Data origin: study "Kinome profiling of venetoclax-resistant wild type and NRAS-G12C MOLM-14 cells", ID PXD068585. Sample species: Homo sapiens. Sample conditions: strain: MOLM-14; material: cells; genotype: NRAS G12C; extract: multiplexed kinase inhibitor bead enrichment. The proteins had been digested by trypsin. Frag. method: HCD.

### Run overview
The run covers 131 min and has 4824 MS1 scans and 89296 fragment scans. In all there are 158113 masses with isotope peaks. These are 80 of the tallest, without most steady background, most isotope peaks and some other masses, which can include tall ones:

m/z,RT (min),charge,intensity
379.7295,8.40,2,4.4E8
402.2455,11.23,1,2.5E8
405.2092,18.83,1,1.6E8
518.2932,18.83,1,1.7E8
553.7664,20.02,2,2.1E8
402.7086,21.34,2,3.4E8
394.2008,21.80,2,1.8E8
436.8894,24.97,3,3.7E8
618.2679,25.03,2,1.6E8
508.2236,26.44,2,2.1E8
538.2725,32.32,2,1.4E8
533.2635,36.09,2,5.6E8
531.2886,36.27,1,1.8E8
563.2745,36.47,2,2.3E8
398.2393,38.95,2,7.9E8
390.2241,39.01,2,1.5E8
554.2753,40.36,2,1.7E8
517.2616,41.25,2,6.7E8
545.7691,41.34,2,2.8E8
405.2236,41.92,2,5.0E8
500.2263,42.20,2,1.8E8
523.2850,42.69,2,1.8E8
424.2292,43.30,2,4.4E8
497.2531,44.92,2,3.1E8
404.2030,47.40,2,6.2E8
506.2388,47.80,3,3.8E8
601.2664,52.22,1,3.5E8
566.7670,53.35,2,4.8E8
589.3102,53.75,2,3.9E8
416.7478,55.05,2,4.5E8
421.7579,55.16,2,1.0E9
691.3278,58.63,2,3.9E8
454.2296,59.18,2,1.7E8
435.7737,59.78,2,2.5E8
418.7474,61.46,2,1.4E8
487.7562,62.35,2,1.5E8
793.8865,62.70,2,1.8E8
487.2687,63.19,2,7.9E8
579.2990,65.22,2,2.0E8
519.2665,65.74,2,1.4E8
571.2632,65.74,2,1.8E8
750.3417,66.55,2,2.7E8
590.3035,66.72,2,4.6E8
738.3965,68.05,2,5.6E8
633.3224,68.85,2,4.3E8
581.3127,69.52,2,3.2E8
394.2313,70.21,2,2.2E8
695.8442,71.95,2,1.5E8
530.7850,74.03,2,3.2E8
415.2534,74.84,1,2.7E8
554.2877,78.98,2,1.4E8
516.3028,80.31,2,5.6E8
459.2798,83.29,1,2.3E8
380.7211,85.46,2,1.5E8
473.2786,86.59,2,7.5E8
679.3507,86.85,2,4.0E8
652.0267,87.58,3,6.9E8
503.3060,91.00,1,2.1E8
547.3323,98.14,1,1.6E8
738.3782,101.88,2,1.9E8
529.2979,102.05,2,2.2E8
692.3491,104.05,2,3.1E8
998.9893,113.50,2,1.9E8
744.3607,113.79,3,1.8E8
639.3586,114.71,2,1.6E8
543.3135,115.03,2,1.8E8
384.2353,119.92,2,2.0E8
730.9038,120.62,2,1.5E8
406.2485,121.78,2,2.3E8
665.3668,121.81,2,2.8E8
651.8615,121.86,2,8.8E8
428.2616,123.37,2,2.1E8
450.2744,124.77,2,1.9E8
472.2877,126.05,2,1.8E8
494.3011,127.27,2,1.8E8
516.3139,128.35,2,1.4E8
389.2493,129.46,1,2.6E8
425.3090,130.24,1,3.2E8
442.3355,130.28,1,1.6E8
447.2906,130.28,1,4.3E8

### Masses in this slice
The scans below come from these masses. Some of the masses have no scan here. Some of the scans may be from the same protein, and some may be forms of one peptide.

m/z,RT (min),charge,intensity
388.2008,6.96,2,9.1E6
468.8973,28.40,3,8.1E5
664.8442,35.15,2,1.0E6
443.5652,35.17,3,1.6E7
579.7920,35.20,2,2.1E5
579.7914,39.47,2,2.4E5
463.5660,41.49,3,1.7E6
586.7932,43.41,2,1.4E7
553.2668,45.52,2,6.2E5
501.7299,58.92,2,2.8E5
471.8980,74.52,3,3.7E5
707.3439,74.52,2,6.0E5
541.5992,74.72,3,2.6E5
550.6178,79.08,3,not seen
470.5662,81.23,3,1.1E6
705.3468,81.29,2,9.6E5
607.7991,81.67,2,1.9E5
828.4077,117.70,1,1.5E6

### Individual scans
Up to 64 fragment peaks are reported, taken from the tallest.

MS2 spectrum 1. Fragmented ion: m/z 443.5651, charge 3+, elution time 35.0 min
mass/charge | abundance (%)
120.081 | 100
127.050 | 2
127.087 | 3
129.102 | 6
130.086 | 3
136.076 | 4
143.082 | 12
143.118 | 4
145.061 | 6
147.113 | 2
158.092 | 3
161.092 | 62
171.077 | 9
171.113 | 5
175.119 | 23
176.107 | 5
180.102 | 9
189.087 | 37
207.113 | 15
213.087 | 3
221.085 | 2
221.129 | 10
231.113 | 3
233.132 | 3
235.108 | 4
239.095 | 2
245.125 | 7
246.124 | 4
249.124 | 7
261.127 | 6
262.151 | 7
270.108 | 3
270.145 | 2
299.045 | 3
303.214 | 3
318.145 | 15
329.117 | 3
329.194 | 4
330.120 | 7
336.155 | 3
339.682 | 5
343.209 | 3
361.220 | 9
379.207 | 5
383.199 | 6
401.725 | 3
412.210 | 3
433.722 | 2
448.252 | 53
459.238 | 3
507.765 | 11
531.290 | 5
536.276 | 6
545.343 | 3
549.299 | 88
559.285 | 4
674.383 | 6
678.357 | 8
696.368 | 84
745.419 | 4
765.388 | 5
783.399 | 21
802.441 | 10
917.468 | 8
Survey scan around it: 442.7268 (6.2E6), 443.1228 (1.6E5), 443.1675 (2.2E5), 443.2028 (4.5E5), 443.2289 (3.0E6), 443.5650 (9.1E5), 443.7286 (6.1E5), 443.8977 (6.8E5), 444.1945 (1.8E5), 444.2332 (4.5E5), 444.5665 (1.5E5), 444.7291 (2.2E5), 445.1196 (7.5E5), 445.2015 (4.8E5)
Peak identities:
- a2, 143.118
- y1-NH3, 158.092
- b2, 171.113
- y1, 175.119
- y2, 303.214
- y7^2+, 401.725
- y8^2+, 459.238
- y9^2+, 507.765
- y10^2+, 536.276
- y4, 545.343
- y5, 674.383
- y6, 745.419
- y7, 802.441
- y8, 917.468
Proposed sequence: LGSGPDGAEEIKR (confidence 0.90)
From: Ribosomal protein S6 kinase alpha-1 (RPS6KA1, Q15418)
Likely interfering peptide: TSFTSVSR (2+), giving b2 189.087, y2 262.151, b3 336.155, y3 361.220, y4 448.252, y5 549.299, y6 696.368, y7 783.399

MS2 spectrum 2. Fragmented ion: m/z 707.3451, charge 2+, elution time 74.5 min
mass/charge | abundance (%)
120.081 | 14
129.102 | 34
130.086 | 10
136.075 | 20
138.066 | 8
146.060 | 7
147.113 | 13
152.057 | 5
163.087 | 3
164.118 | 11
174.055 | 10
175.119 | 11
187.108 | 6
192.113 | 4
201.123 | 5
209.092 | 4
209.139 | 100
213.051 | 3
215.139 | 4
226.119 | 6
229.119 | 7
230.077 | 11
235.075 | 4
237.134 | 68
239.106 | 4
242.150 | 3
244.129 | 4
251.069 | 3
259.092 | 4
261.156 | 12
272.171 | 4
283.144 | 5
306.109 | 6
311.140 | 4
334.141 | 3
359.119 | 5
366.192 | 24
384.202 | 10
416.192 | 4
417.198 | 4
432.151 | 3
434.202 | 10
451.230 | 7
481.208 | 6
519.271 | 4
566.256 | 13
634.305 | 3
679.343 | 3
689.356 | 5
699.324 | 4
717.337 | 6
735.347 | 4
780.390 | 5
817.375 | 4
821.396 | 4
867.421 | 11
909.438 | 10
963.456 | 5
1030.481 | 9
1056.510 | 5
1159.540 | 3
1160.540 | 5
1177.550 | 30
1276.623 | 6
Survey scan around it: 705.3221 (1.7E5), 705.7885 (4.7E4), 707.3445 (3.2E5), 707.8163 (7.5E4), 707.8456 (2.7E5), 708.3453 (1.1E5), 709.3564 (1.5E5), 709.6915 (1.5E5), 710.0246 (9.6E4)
Peak identities:
- imm(F), 120.081
- y1-H2O, 129.102
- y1-NH3, 130.086
- imm(Y), 136.075
- y1, 147.113
- int(ID-CO), 201.123
- a2, 209.139
- int(TI), 215.139
- int(ID), 229.119
- b2, 237.134
- y2-NH3, 244.129
- y2, 261.156
- int(FY-CO), 283.144
- int(DW[Trp->Kynurenin]), 306.109
- int(FY), 311.140
- b3-H2O, 366.192
- b3, 384.202
- int(STID), 417.198
- y3-NH3, 434.202
- y3, 451.230
- y4, 566.256
- y5, 679.343
- b6-H2O, 717.337
- b6, 735.347
- y6, 780.390
- y7, 867.421
- b8, 963.456
- y8, 1030.481
- y9-H2O, 1159.540
- y9, 1177.550
- y10, 1276.623
Proposed sequence: HVFYSTIDW[Trp->Kynurenin]NK (confidence 0.90)
From: Ribosomal protein S6 kinase alpha-1 (RPS6KA1, Q15418)

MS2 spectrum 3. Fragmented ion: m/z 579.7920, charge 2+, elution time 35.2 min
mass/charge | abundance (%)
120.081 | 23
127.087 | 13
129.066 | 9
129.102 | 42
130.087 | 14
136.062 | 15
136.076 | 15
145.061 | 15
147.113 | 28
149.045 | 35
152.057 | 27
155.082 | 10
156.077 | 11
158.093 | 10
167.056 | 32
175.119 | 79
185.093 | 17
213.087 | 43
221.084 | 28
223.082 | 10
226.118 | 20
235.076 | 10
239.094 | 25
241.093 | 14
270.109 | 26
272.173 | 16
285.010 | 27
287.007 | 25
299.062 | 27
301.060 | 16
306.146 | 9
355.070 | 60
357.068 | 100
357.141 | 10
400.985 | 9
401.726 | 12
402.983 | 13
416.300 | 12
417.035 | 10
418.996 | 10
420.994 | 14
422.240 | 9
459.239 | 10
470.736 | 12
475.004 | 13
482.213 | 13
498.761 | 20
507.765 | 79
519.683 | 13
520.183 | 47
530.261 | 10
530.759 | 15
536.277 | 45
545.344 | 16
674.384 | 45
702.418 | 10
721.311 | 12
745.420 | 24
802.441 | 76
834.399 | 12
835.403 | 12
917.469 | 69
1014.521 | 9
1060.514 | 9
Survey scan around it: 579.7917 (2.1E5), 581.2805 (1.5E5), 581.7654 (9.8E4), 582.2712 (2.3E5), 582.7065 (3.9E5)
Relative to scan 1, this peptide measures about 170.10 Da lighter. Recurring here: scan 1's y5, y6, y7, y7^2+, y8, y8^2+, y9^2+ and y10^2+.
Peak identities:
- b2, 145.061
- y1-NH3, 158.093
- y1, 175.119
- int(GPD), 270.109
- b4, 357.141
- y7^2+, 401.726
- y3, 416.300
- y8^2+, 459.239
- y9-H2O^2+, 498.761
- y9^2+, 507.765
- y10^2+, 536.277
- y4, 545.344
- y5, 674.384
- y6, 745.420
- y7, 802.441
- y8, 917.469
- y9, 1014.521
Proposed sequence: SGPDGAEEIKR (confidence 0.99)
From: Ribosomal protein S6 kinase alpha-1 (RPS6KA1, Q15418)

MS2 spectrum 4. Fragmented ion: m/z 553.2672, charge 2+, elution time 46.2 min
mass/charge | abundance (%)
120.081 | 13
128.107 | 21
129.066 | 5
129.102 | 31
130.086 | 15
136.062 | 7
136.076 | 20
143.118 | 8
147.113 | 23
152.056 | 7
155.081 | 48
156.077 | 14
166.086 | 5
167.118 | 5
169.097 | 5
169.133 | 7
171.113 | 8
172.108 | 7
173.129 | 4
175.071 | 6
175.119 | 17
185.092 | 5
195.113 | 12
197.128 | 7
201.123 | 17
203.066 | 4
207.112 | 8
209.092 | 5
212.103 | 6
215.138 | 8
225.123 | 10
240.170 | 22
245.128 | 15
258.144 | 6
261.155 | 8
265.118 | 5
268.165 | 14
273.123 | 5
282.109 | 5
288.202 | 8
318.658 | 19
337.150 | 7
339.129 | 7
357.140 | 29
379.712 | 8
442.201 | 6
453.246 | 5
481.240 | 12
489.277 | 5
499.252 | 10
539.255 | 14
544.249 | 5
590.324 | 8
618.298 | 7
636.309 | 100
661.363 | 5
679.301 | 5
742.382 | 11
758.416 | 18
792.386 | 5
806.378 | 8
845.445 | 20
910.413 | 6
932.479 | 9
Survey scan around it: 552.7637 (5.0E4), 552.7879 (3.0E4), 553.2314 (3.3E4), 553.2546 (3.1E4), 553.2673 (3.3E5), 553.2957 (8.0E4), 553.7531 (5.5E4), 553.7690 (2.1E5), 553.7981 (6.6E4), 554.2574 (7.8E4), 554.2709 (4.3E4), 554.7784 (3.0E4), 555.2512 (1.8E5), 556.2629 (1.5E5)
Peak identities:
- y1, 156.077
- a2, 175.071
- b2, 203.066
- int(PGI), 268.165
- b3-H2O, 282.109
- y7^2+, 318.658
- b4-H2O, 339.129
- b4, 357.140
- y5, 442.201
- int(PPSAGA), 481.240
- y6, 539.255
- y7-H2O, 618.298
- y7, 636.309
Proposed sequence: DSPGIPPSAGAH (confidence 0.99)
From: Ribosomal protein S6 kinase alpha-1 (RPS6KA1, Q15418)

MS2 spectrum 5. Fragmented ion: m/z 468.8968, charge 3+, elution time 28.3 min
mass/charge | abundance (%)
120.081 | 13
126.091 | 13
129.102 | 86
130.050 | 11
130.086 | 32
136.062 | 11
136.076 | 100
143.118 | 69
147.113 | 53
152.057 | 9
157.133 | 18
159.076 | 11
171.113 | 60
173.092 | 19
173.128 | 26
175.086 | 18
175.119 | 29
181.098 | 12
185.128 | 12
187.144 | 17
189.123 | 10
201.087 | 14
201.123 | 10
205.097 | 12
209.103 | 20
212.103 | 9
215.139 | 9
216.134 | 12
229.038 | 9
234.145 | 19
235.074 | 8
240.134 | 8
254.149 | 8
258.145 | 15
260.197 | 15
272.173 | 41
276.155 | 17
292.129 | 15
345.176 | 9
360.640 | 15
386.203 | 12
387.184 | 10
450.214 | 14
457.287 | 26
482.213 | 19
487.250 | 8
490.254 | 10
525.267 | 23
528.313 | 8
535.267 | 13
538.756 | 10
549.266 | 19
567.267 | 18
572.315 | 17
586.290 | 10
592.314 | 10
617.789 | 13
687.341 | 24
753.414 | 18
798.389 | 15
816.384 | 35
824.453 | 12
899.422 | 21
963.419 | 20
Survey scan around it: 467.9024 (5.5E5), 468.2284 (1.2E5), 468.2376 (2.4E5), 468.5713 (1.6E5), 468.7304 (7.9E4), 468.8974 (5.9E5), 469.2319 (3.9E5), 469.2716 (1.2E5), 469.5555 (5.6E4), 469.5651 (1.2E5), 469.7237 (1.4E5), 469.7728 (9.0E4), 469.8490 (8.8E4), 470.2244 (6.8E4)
Peak identities:
- a2, 143.118
- b2, 171.113
- y1, 175.119
- b3-H2O, 254.149
- y2, 272.173
- y8-CH4SO^2+, 450.214
- y4, 457.287
- y8^2+, 482.213
- y9^2+, 538.756
- y5, 572.315
- y11^2+, 617.789
- y6, 687.341
- y7, 816.384
- y8-CH4SO, 899.422
- y8, 963.419
Proposed sequence: VATGLM[Oxidation]EDDGKPR (confidence 0.99)
From: Ribosomal protein S6 kinase alpha-1 (RPS6KA1, Q15418)

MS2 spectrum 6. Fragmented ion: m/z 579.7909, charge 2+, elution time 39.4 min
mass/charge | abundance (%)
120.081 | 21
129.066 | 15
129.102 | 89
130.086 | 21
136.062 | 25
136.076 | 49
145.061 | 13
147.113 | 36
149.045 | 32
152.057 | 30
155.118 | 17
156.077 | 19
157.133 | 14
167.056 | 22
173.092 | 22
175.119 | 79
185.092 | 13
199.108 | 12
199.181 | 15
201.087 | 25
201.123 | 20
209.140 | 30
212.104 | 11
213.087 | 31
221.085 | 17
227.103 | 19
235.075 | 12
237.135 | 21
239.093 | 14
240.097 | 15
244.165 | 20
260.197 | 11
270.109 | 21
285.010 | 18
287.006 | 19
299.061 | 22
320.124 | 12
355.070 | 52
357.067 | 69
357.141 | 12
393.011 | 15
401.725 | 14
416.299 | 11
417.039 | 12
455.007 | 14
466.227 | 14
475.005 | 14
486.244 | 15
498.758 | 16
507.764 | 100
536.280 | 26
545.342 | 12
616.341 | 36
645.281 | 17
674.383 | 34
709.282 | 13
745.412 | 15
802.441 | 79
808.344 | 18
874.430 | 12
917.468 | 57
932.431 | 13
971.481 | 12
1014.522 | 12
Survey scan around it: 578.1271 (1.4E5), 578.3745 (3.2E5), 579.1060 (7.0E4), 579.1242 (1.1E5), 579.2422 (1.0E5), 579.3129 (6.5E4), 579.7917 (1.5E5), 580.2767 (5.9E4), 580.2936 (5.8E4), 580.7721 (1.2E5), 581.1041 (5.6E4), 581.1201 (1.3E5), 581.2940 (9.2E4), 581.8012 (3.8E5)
Same precursor as scan 3, but 4 min later. Recurring here: that scan's y4, y5, y7, y7^2+, y8, y9, y9^2+ and y10^2+.
Peak identities:
- b2, 145.061
- y1, 175.119
- int(GPD), 270.109
- b4, 357.141
- y7^2+, 401.725
- y3, 416.299
- y9-H2O^2+, 498.758
- y9^2+, 507.764
- y10^2+, 536.280
- y4, 545.342
- y5, 674.383
- y7, 802.441
- y8, 917.468
- y9, 1014.522
Proposed sequence: SGPDGAEEIKR (confidence 0.99)
From: Ribosomal protein S6 kinase alpha-1 (RPS6KA1, Q15418)

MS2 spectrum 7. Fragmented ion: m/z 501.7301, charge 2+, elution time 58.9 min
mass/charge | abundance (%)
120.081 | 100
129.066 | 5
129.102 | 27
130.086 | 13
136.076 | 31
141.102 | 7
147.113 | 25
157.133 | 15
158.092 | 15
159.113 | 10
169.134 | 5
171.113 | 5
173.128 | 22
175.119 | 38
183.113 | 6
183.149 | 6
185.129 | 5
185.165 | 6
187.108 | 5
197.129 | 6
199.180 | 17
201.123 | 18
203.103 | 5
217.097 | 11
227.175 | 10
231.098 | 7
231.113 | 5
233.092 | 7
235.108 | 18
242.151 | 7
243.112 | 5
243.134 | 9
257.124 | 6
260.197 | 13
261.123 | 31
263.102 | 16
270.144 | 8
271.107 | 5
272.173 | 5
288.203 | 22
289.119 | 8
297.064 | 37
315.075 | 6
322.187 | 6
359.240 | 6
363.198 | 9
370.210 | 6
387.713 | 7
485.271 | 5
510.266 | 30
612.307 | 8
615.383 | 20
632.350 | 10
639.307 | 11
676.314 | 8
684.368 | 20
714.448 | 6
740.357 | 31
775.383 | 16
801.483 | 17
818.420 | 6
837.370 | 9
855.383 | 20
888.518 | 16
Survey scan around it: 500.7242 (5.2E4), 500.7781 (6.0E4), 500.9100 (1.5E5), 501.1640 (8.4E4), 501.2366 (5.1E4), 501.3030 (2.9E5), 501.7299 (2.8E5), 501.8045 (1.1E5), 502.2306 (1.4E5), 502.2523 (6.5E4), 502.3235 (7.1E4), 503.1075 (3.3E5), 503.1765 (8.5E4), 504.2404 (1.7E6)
Peak identities:
- imm(F), 120.081
- y1-NH3, 158.092
- y1, 175.119
- a2, 235.108
- b2, 263.102
- y3, 363.198
- y4, 510.266
- y5, 639.307
- y6, 740.357
- y7-H2O, 837.370
- y7, 855.383
Proposed sequence: FDTEFTSR (confidence 0.99)
From: Ribosomal protein S6 kinase alpha-1 (RPS6KA1, Q15418)

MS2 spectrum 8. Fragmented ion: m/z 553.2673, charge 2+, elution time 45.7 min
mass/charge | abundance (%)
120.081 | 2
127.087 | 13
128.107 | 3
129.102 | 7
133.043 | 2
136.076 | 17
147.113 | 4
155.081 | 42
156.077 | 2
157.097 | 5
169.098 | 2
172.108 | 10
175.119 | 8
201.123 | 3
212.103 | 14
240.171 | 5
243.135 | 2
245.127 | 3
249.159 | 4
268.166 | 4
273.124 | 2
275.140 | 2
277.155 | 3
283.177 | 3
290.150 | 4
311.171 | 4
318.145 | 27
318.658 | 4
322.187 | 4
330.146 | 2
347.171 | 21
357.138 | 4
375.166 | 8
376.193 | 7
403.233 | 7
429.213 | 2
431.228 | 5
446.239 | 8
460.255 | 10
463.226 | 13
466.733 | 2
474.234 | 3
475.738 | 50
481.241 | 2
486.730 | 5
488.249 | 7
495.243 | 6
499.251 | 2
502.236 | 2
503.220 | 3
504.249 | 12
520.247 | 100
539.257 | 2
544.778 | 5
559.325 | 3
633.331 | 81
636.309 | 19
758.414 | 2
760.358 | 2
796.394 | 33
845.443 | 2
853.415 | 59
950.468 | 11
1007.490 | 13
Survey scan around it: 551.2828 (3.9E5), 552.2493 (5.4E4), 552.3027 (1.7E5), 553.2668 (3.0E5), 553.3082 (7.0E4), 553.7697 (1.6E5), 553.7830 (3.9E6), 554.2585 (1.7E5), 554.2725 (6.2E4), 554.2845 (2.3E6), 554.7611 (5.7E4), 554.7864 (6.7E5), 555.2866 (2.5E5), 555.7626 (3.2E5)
The same neutral mass and time as scan 4, whose b4, y6, y7 and y7^2+ recur. So this is probably the same peptide, although on its own this scan gives no match.
Peak identities: nothing assigned
Proposed sequence: unassigned

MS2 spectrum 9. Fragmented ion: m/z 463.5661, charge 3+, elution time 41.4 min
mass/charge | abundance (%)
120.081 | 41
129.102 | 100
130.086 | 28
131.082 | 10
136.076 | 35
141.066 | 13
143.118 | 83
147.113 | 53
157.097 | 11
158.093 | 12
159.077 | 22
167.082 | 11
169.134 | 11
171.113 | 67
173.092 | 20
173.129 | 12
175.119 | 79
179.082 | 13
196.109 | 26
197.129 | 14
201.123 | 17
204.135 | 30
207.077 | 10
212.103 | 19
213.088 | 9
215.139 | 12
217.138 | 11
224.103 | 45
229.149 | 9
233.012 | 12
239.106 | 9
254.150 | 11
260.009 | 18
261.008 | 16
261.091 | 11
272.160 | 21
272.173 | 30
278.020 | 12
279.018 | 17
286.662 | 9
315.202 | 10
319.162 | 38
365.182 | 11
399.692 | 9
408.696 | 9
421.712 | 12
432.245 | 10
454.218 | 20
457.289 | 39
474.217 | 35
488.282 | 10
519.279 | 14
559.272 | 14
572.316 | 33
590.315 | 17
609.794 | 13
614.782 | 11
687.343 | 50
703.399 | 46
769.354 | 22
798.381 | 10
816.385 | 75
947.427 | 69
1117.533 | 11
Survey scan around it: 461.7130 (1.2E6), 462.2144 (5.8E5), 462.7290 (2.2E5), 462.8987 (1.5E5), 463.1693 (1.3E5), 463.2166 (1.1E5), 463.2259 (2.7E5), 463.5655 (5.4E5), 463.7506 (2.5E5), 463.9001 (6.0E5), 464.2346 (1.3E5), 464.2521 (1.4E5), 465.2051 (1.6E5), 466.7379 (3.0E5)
Against scan 5, the neutral mass is about 15.99 Da lighter. The peaks in common include scan 5's b2, y1, y2, y4, y5, y6 and y7. Shifted by that mass, divided by the ion's charge: scan 5's y8 to 947.427, y8^2+ to 474.217, y11^2+ to 609.794.
Peak identities:
- int(TG-CO), 131.082
- int(TG-H2O), 141.066
- a2, 143.118
- y1-NH3, 158.093
- int(TG), 159.077
- b2, 171.113
- int(AT), 173.092
- y1, 175.119
- y4^2+, 229.149
- b3-H2O, 254.150
- int(ME), 261.091
- b3, 272.160
- y2, 272.173
- y5^2+, 286.662
- y7-H2O^2+, 399.692
- y7^2+, 408.696
- y4, 457.289
- y8^2+, 474.217
- y5, 572.316
- y11^2+, 609.794
- y6, 687.343
- y7-H2O, 798.381
- y7, 816.385
- y8, 947.427
Proposed sequence: VATGLMEDDGKPR (confidence 0.99)
From: Ribosomal protein S6 kinase alpha-1 (RPS6KA1, Q15418)

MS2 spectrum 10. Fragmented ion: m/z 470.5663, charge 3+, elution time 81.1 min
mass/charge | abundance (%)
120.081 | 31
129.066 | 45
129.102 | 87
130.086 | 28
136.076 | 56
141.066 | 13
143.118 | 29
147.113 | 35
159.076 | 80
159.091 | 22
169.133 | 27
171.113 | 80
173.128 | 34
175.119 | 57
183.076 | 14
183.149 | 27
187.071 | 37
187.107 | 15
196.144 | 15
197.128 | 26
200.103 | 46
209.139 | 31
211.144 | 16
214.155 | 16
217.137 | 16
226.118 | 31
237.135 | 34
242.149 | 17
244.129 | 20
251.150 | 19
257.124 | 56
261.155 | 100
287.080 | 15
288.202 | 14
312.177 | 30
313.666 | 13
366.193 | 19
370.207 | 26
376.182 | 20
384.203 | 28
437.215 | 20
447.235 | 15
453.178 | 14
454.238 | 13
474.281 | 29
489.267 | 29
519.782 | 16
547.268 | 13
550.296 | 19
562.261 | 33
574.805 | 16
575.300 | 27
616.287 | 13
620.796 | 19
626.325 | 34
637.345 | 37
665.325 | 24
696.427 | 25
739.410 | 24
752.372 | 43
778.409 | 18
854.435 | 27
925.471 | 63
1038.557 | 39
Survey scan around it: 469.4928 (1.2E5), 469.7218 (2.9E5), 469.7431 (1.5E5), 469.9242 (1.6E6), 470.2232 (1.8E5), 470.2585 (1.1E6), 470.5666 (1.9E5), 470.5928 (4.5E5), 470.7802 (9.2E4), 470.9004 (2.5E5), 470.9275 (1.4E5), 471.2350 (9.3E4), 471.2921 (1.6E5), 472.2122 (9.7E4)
Relative to scan 2, the neutral mass is about 4.00 Da lighter. The peaks in common include scan 2's b2, b3, y1 and y2. Moved by the same mass: that scan's y3 to 447.235, y4 to 562.261.
Peak identities:
- imm(F), 120.081
- y1-H2O, 129.102
- y1-NH3, 130.086
- imm(Y), 136.076
- y1, 147.113
- imm(W), 159.091
- a2, 209.139
- b2, 237.135
- y2-NH3, 244.129
- y2, 261.155
- b3-H2O, 366.193
- b3, 384.203
- y3, 447.235
- b4, 547.268
- y4, 562.261
- b5-H2O, 616.287
Proposed sequence: HVFYSTIDWNK (confidence 0.99)
From: Ribosomal protein S6 kinase alpha-1 (RPS6KA1, Q15418)
Likely interfering peptide: LGAQLADLHLDNK (3+), giving b2 171.113, b3 242.149, b4 370.207, y3 376.182, y4 489.267, y5 626.325, y6 739.410, y7 854.435, y8 925.471, y9 1038.557

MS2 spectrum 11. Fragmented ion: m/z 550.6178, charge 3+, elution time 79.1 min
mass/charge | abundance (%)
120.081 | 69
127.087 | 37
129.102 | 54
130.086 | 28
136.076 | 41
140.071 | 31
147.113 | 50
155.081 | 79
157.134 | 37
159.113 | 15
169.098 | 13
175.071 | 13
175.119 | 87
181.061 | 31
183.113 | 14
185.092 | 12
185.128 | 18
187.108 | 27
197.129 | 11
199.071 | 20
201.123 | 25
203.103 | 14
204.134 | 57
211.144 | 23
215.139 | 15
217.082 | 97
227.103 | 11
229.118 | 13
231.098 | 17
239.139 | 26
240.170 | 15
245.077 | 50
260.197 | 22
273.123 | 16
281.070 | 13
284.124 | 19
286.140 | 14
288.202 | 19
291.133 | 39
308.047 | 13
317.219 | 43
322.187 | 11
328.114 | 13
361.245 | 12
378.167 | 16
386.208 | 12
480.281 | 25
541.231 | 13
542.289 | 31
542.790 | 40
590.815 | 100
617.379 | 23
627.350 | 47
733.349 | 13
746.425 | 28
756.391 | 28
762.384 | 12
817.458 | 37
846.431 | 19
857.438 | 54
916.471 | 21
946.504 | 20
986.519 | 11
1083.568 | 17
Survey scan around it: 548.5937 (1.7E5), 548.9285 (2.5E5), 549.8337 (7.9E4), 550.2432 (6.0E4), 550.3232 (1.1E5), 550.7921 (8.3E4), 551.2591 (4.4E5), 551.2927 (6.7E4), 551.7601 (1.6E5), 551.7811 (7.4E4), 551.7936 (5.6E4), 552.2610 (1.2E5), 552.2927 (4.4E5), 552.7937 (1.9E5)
Relative to scan 4, this peptide measures about 544.31 Da heavier. Moved by the same mass, divided by the ion's charge: scan 4's y5 to 986.519 (y9 here), y6 to 1083.568 (y10 here), y7^2+ to 590.815 (y11^2+ here).
Peak identities:
- imm(F), 120.081
- a2, 175.071
- y1, 175.119
- y2, 322.187
- y10^2+, 542.289
- y10^2+ M+1, 542.790
- y11^2+, 590.815
- b8-H2O, 733.349
- y9, 986.519
- y10, 1083.568
Proposed sequence: DSPGIPPSAGAHQLFR (confidence 0.90)
From: Ribosomal protein S6 kinase alpha-1 (RPS6KA1, Q15418)
Likely interfering peptide: DETEFYLGK (2+), giving y1 147.113, y2 204.134, b2 245.077, y3 317.219, y4 480.281, y5 627.350, y6 756.391, y7 857.438

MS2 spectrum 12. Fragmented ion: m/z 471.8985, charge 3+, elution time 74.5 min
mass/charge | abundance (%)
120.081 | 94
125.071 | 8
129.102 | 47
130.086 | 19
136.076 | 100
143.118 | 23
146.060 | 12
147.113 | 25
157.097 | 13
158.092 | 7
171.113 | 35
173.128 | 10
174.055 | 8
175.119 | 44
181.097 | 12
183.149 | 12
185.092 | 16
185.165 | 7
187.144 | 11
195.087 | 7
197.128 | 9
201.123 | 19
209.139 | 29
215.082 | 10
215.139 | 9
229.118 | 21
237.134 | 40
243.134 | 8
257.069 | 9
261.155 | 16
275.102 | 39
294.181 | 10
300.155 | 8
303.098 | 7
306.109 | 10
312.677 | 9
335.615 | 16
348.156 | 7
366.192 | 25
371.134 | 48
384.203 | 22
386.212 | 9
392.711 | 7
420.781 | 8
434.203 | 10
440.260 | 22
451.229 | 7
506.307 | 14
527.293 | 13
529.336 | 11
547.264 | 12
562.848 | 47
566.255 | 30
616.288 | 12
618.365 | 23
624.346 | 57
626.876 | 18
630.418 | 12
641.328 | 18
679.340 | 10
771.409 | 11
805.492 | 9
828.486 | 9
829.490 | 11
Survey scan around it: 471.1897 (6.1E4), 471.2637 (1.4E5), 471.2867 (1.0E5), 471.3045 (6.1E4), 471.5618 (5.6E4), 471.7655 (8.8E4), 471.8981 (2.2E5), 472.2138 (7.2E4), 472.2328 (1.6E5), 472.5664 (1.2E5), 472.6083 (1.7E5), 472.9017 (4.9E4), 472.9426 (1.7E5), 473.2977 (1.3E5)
Same neutral mass as scan 2, in a different charge state and at about the same time. Shared peaks include that scan's b2, b3, y1, y2, y3, y4 and y5.
Peak identities:
- imm(F), 120.081
- y1-H2O, 129.102
- y1-NH3, 130.086
- imm(Y), 136.076
- y1, 147.113
- a2, 209.139
- b2, 237.134
- y2, 261.155
- b3-H2O, 366.192
- b3, 384.203
- y3-NH3, 434.203
- y3, 451.229
- b4, 547.264
- y4, 566.255
- b5-H2O, 616.288
- y5, 679.340
Proposed sequence: HVFYSTIDW[Trp->Kynurenin]NK (confidence 0.90)
From: Ribosomal protein S6 kinase alpha-1 (RPS6KA1, Q15418)

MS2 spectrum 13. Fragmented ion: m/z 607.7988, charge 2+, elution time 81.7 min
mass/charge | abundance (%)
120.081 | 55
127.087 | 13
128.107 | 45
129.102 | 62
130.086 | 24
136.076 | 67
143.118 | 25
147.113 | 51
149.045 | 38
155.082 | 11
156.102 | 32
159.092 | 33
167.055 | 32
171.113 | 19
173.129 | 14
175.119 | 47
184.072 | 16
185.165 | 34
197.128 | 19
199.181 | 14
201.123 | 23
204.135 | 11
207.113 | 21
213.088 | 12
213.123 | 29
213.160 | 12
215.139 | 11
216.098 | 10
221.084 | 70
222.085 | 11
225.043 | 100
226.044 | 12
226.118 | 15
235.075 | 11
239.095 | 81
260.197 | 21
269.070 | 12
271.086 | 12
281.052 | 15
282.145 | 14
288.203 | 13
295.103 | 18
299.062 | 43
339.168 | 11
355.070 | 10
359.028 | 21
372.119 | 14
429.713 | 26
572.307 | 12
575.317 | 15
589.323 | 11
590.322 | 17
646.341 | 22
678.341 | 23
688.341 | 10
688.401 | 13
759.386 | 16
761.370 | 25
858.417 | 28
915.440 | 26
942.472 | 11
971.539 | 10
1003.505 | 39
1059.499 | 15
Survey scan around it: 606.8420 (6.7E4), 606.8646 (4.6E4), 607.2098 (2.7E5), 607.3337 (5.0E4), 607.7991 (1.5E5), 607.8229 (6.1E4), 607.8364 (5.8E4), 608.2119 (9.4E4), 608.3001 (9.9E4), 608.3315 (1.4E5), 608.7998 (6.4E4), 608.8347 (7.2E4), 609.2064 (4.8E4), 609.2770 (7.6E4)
Peak identities:
- a1, 128.107
- y1-H2O, 129.102
- y1-NH3, 130.086
- y1, 147.113
- b1, 156.102
- b2, 213.123
- y2, 260.197
- b3-H2O, 282.145
- b4-H2O, 339.168
- y8^2+, 429.713
- y5, 589.323
- y6, 646.341
- y7, 761.370
- y8, 858.417
- y9, 915.440
- y11, 1059.499
Proposed sequence: [Acetyl]-LGSGPDGAEEIK (confidence 0.85); or anything else (confidence 0.15)
From: Ribosomal protein S6 kinase alpha-1 (RPS6KA1, Q15418)

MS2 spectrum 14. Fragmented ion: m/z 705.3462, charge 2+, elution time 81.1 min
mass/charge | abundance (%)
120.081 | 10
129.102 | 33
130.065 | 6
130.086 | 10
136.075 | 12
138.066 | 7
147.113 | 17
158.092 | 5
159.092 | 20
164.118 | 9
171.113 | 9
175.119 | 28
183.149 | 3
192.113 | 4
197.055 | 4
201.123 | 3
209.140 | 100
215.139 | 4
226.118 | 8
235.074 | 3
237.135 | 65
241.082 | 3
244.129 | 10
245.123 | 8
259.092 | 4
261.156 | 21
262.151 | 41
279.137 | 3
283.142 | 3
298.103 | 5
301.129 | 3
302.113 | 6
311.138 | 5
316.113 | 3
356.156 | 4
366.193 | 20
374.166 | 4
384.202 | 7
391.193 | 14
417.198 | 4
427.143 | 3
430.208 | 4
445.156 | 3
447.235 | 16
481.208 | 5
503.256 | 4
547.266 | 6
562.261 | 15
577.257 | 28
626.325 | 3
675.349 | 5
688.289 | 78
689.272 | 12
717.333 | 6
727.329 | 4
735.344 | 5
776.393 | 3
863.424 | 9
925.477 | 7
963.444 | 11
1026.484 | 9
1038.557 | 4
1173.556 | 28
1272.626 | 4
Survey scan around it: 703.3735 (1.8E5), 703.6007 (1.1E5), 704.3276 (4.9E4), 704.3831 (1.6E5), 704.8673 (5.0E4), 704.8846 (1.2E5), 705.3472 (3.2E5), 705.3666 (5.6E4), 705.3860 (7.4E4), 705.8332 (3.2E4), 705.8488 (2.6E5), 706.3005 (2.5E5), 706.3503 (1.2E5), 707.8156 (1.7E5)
The same neutral mass as scan 10, in a different charge state and at about the same time. Shared peaks include that scan's b2, b3, b4, y1, y2, y3 and y4.
Peak identities:
- imm(F), 120.081
- y1-H2O, 129.102
- y1-NH3, 130.086
- imm(Y), 136.075
- y1, 147.113
- imm(W), 159.092
- a2, 209.140
- int(TI), 215.139
- b2, 237.135
- y2-NH3, 244.129
- y2, 261.156
- int(FY-CO), 283.142
- int(WN), 301.129
- int(DW), 302.113
- int(FY), 311.138
- b3-H2O, 366.193
- b3, 384.202
- int(STID), 417.198
- y3-NH3, 430.208
- y3, 447.235
- b4, 547.266
- y4, 562.261
- y5, 675.349
- b6-H2O, 717.333
- b6, 735.344
- y6, 776.393
- y7, 863.424
- y8, 1026.484
- y9, 1173.556
- y10, 1272.626
Proposed sequence: HVFYSTIDWNK (confidence 0.99)
From: Ribosomal protein S6 kinase alpha-1 (RPS6KA1, Q15418)

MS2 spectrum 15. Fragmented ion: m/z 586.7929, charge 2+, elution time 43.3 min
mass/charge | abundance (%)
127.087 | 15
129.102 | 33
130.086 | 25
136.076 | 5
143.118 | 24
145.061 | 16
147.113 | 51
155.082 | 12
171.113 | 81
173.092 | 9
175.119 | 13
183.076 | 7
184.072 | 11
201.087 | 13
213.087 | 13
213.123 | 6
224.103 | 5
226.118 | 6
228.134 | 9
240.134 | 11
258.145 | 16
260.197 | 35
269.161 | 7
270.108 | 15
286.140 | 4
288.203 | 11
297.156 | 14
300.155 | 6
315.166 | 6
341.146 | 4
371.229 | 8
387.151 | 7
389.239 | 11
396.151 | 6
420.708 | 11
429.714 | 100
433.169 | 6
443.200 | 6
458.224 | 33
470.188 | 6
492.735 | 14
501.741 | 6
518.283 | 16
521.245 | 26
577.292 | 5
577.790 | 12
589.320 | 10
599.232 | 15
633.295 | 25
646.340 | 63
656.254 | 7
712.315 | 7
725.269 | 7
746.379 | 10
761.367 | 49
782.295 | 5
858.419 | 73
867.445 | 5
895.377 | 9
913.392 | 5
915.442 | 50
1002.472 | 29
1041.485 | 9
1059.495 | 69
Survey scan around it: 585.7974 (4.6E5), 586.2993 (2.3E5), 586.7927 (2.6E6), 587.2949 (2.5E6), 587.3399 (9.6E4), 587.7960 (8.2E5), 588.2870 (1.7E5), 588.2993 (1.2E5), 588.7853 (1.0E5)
Relative to scan 13, this peptide measures about 42.01 Da lighter. The peaks in common include that scan's y2, y5, y6, y7, y8, y8^2+, y9 and y11. Moved by the same mass: scan 13's b2 to 171.113.
Peak identities:
- int(GP-CO), 127.087
- y1-H2O, 129.102
- y1-NH3, 130.086
- a2, 143.118
- int(GS), 145.061
- y1, 147.113
- int(GP), 155.082
- b2, 171.113
- int(AE-CO), 173.092
- int(AE-H2O), 183.076
- int(AE), 201.087
- int(PD), 213.087
- b3-H2O, 240.134
- b3, 258.145
- y2, 260.197
- int(GPD), 270.108
- b4-H2O, 297.156
- b4, 315.166
- int(PDGA), 341.146
- y3-H2O, 371.229
- int(GAEE), 387.151
- y3, 389.239
- y8-H2O^2+, 420.708
- y8^2+, 429.714
- y9^2+, 458.224
- int(PDGAE), 470.188
- y10-H2O^2+, 492.735
- y10^2+, 501.741
- y4, 518.283
- y11-H2O^2+, 521.245
- precursor-H2O^2+, 577.790
- y5, 589.320
- int(PDGAEE), 599.232
- y6, 646.340
- y7, 761.367
- y8, 858.419
- b10-H2O, 895.377
- b10, 913.392
- y9, 915.442
- y10, 1002.472
- y11-H2O, 1041.485
- y11, 1059.495
Proposed sequence: LGSGPDGAEEIK (confidence 0.99)
From: Ribosomal protein S6 kinase alpha-1 (RPS6KA1, Q15418)

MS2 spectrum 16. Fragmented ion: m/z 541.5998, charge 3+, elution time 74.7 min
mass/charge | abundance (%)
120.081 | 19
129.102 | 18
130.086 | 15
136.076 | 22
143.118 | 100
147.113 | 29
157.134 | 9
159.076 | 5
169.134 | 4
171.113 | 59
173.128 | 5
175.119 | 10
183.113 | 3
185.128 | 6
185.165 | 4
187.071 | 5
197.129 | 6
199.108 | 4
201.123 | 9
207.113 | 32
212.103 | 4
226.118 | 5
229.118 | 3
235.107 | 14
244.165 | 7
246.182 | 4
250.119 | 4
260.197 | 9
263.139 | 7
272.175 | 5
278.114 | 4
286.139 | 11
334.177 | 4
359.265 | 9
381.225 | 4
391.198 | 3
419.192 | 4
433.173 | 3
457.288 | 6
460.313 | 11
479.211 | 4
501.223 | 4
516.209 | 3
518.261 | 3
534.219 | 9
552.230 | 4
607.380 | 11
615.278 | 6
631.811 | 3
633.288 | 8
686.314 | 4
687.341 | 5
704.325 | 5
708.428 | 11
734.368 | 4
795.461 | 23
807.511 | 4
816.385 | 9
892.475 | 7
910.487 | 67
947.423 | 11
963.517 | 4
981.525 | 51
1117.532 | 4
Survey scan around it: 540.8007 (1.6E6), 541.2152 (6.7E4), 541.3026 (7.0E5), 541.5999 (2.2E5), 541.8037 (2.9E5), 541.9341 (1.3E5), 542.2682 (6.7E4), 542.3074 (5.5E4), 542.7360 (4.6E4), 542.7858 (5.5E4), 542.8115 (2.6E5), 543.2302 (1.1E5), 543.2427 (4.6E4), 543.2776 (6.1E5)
Against scan 9, the neutral mass is about 234.10 Da heavier. Recurring here: that scan's y1, y2, y4, y6, y7 and y8.
Peak identities:
- imm(F), 120.081
- y1, 175.119
- a2, 207.113
- b2, 235.107
- y2, 272.175
- b3, 334.177
- y4, 457.288
- y6, 687.341
- y7, 816.385
- y8, 947.423
- y10, 1117.532
Proposed sequence: SFVATGLMEDDGKPR (confidence 0.95)
From: Ribosomal protein S6 kinase alpha-1 (RPS6KA1, Q15418)

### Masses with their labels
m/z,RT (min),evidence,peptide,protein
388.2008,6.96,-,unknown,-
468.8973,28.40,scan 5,VATGLM[Oxidation]EDDGKPR,RPS6KA1
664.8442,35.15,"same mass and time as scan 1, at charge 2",LGSGPDGAEEIKR,RPS6KA1
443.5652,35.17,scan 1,LGSGPDGAEEIKR,RPS6KA1
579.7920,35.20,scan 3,SGPDGAEEIKR,RPS6KA1
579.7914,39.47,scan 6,SGPDGAEEIKR,RPS6KA1
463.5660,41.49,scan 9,VATGLMEDDGKPR,RPS6KA1
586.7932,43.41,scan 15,LGSGPDGAEEIK,RPS6KA1
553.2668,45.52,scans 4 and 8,DSPGIPPSAGAH,RPS6KA1
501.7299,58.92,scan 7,FDTEFTSR,RPS6KA1
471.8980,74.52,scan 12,HVFYSTIDW[Trp->Kynurenin]NK,RPS6KA1
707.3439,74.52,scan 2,HVFYSTIDW[Trp->Kynurenin]NK,RPS6KA1
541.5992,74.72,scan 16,SFVATGLMEDDGKPR,RPS6KA1
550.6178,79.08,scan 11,DSPGIPPSAGAHQLFR,RPS6KA1
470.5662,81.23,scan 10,HVFYSTIDWNK,RPS6KA1
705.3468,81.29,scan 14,HVFYSTIDWNK,RPS6KA1
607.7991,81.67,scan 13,[Acetyl]-LGSGPDGAEEIK,RPS6KA1
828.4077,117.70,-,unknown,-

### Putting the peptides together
- Scans 1, 2, 3, 4, 5, 6, 7, 9, 10, 11, 12, 13, 14, 15 and 16: 9 peptides of Ribosomal protein S6 kinase alpha-1 (RPS6KA1, Q15418). These scans cover residues 305-328, 351-358, 362-377 and 380-394 of its 735 residues.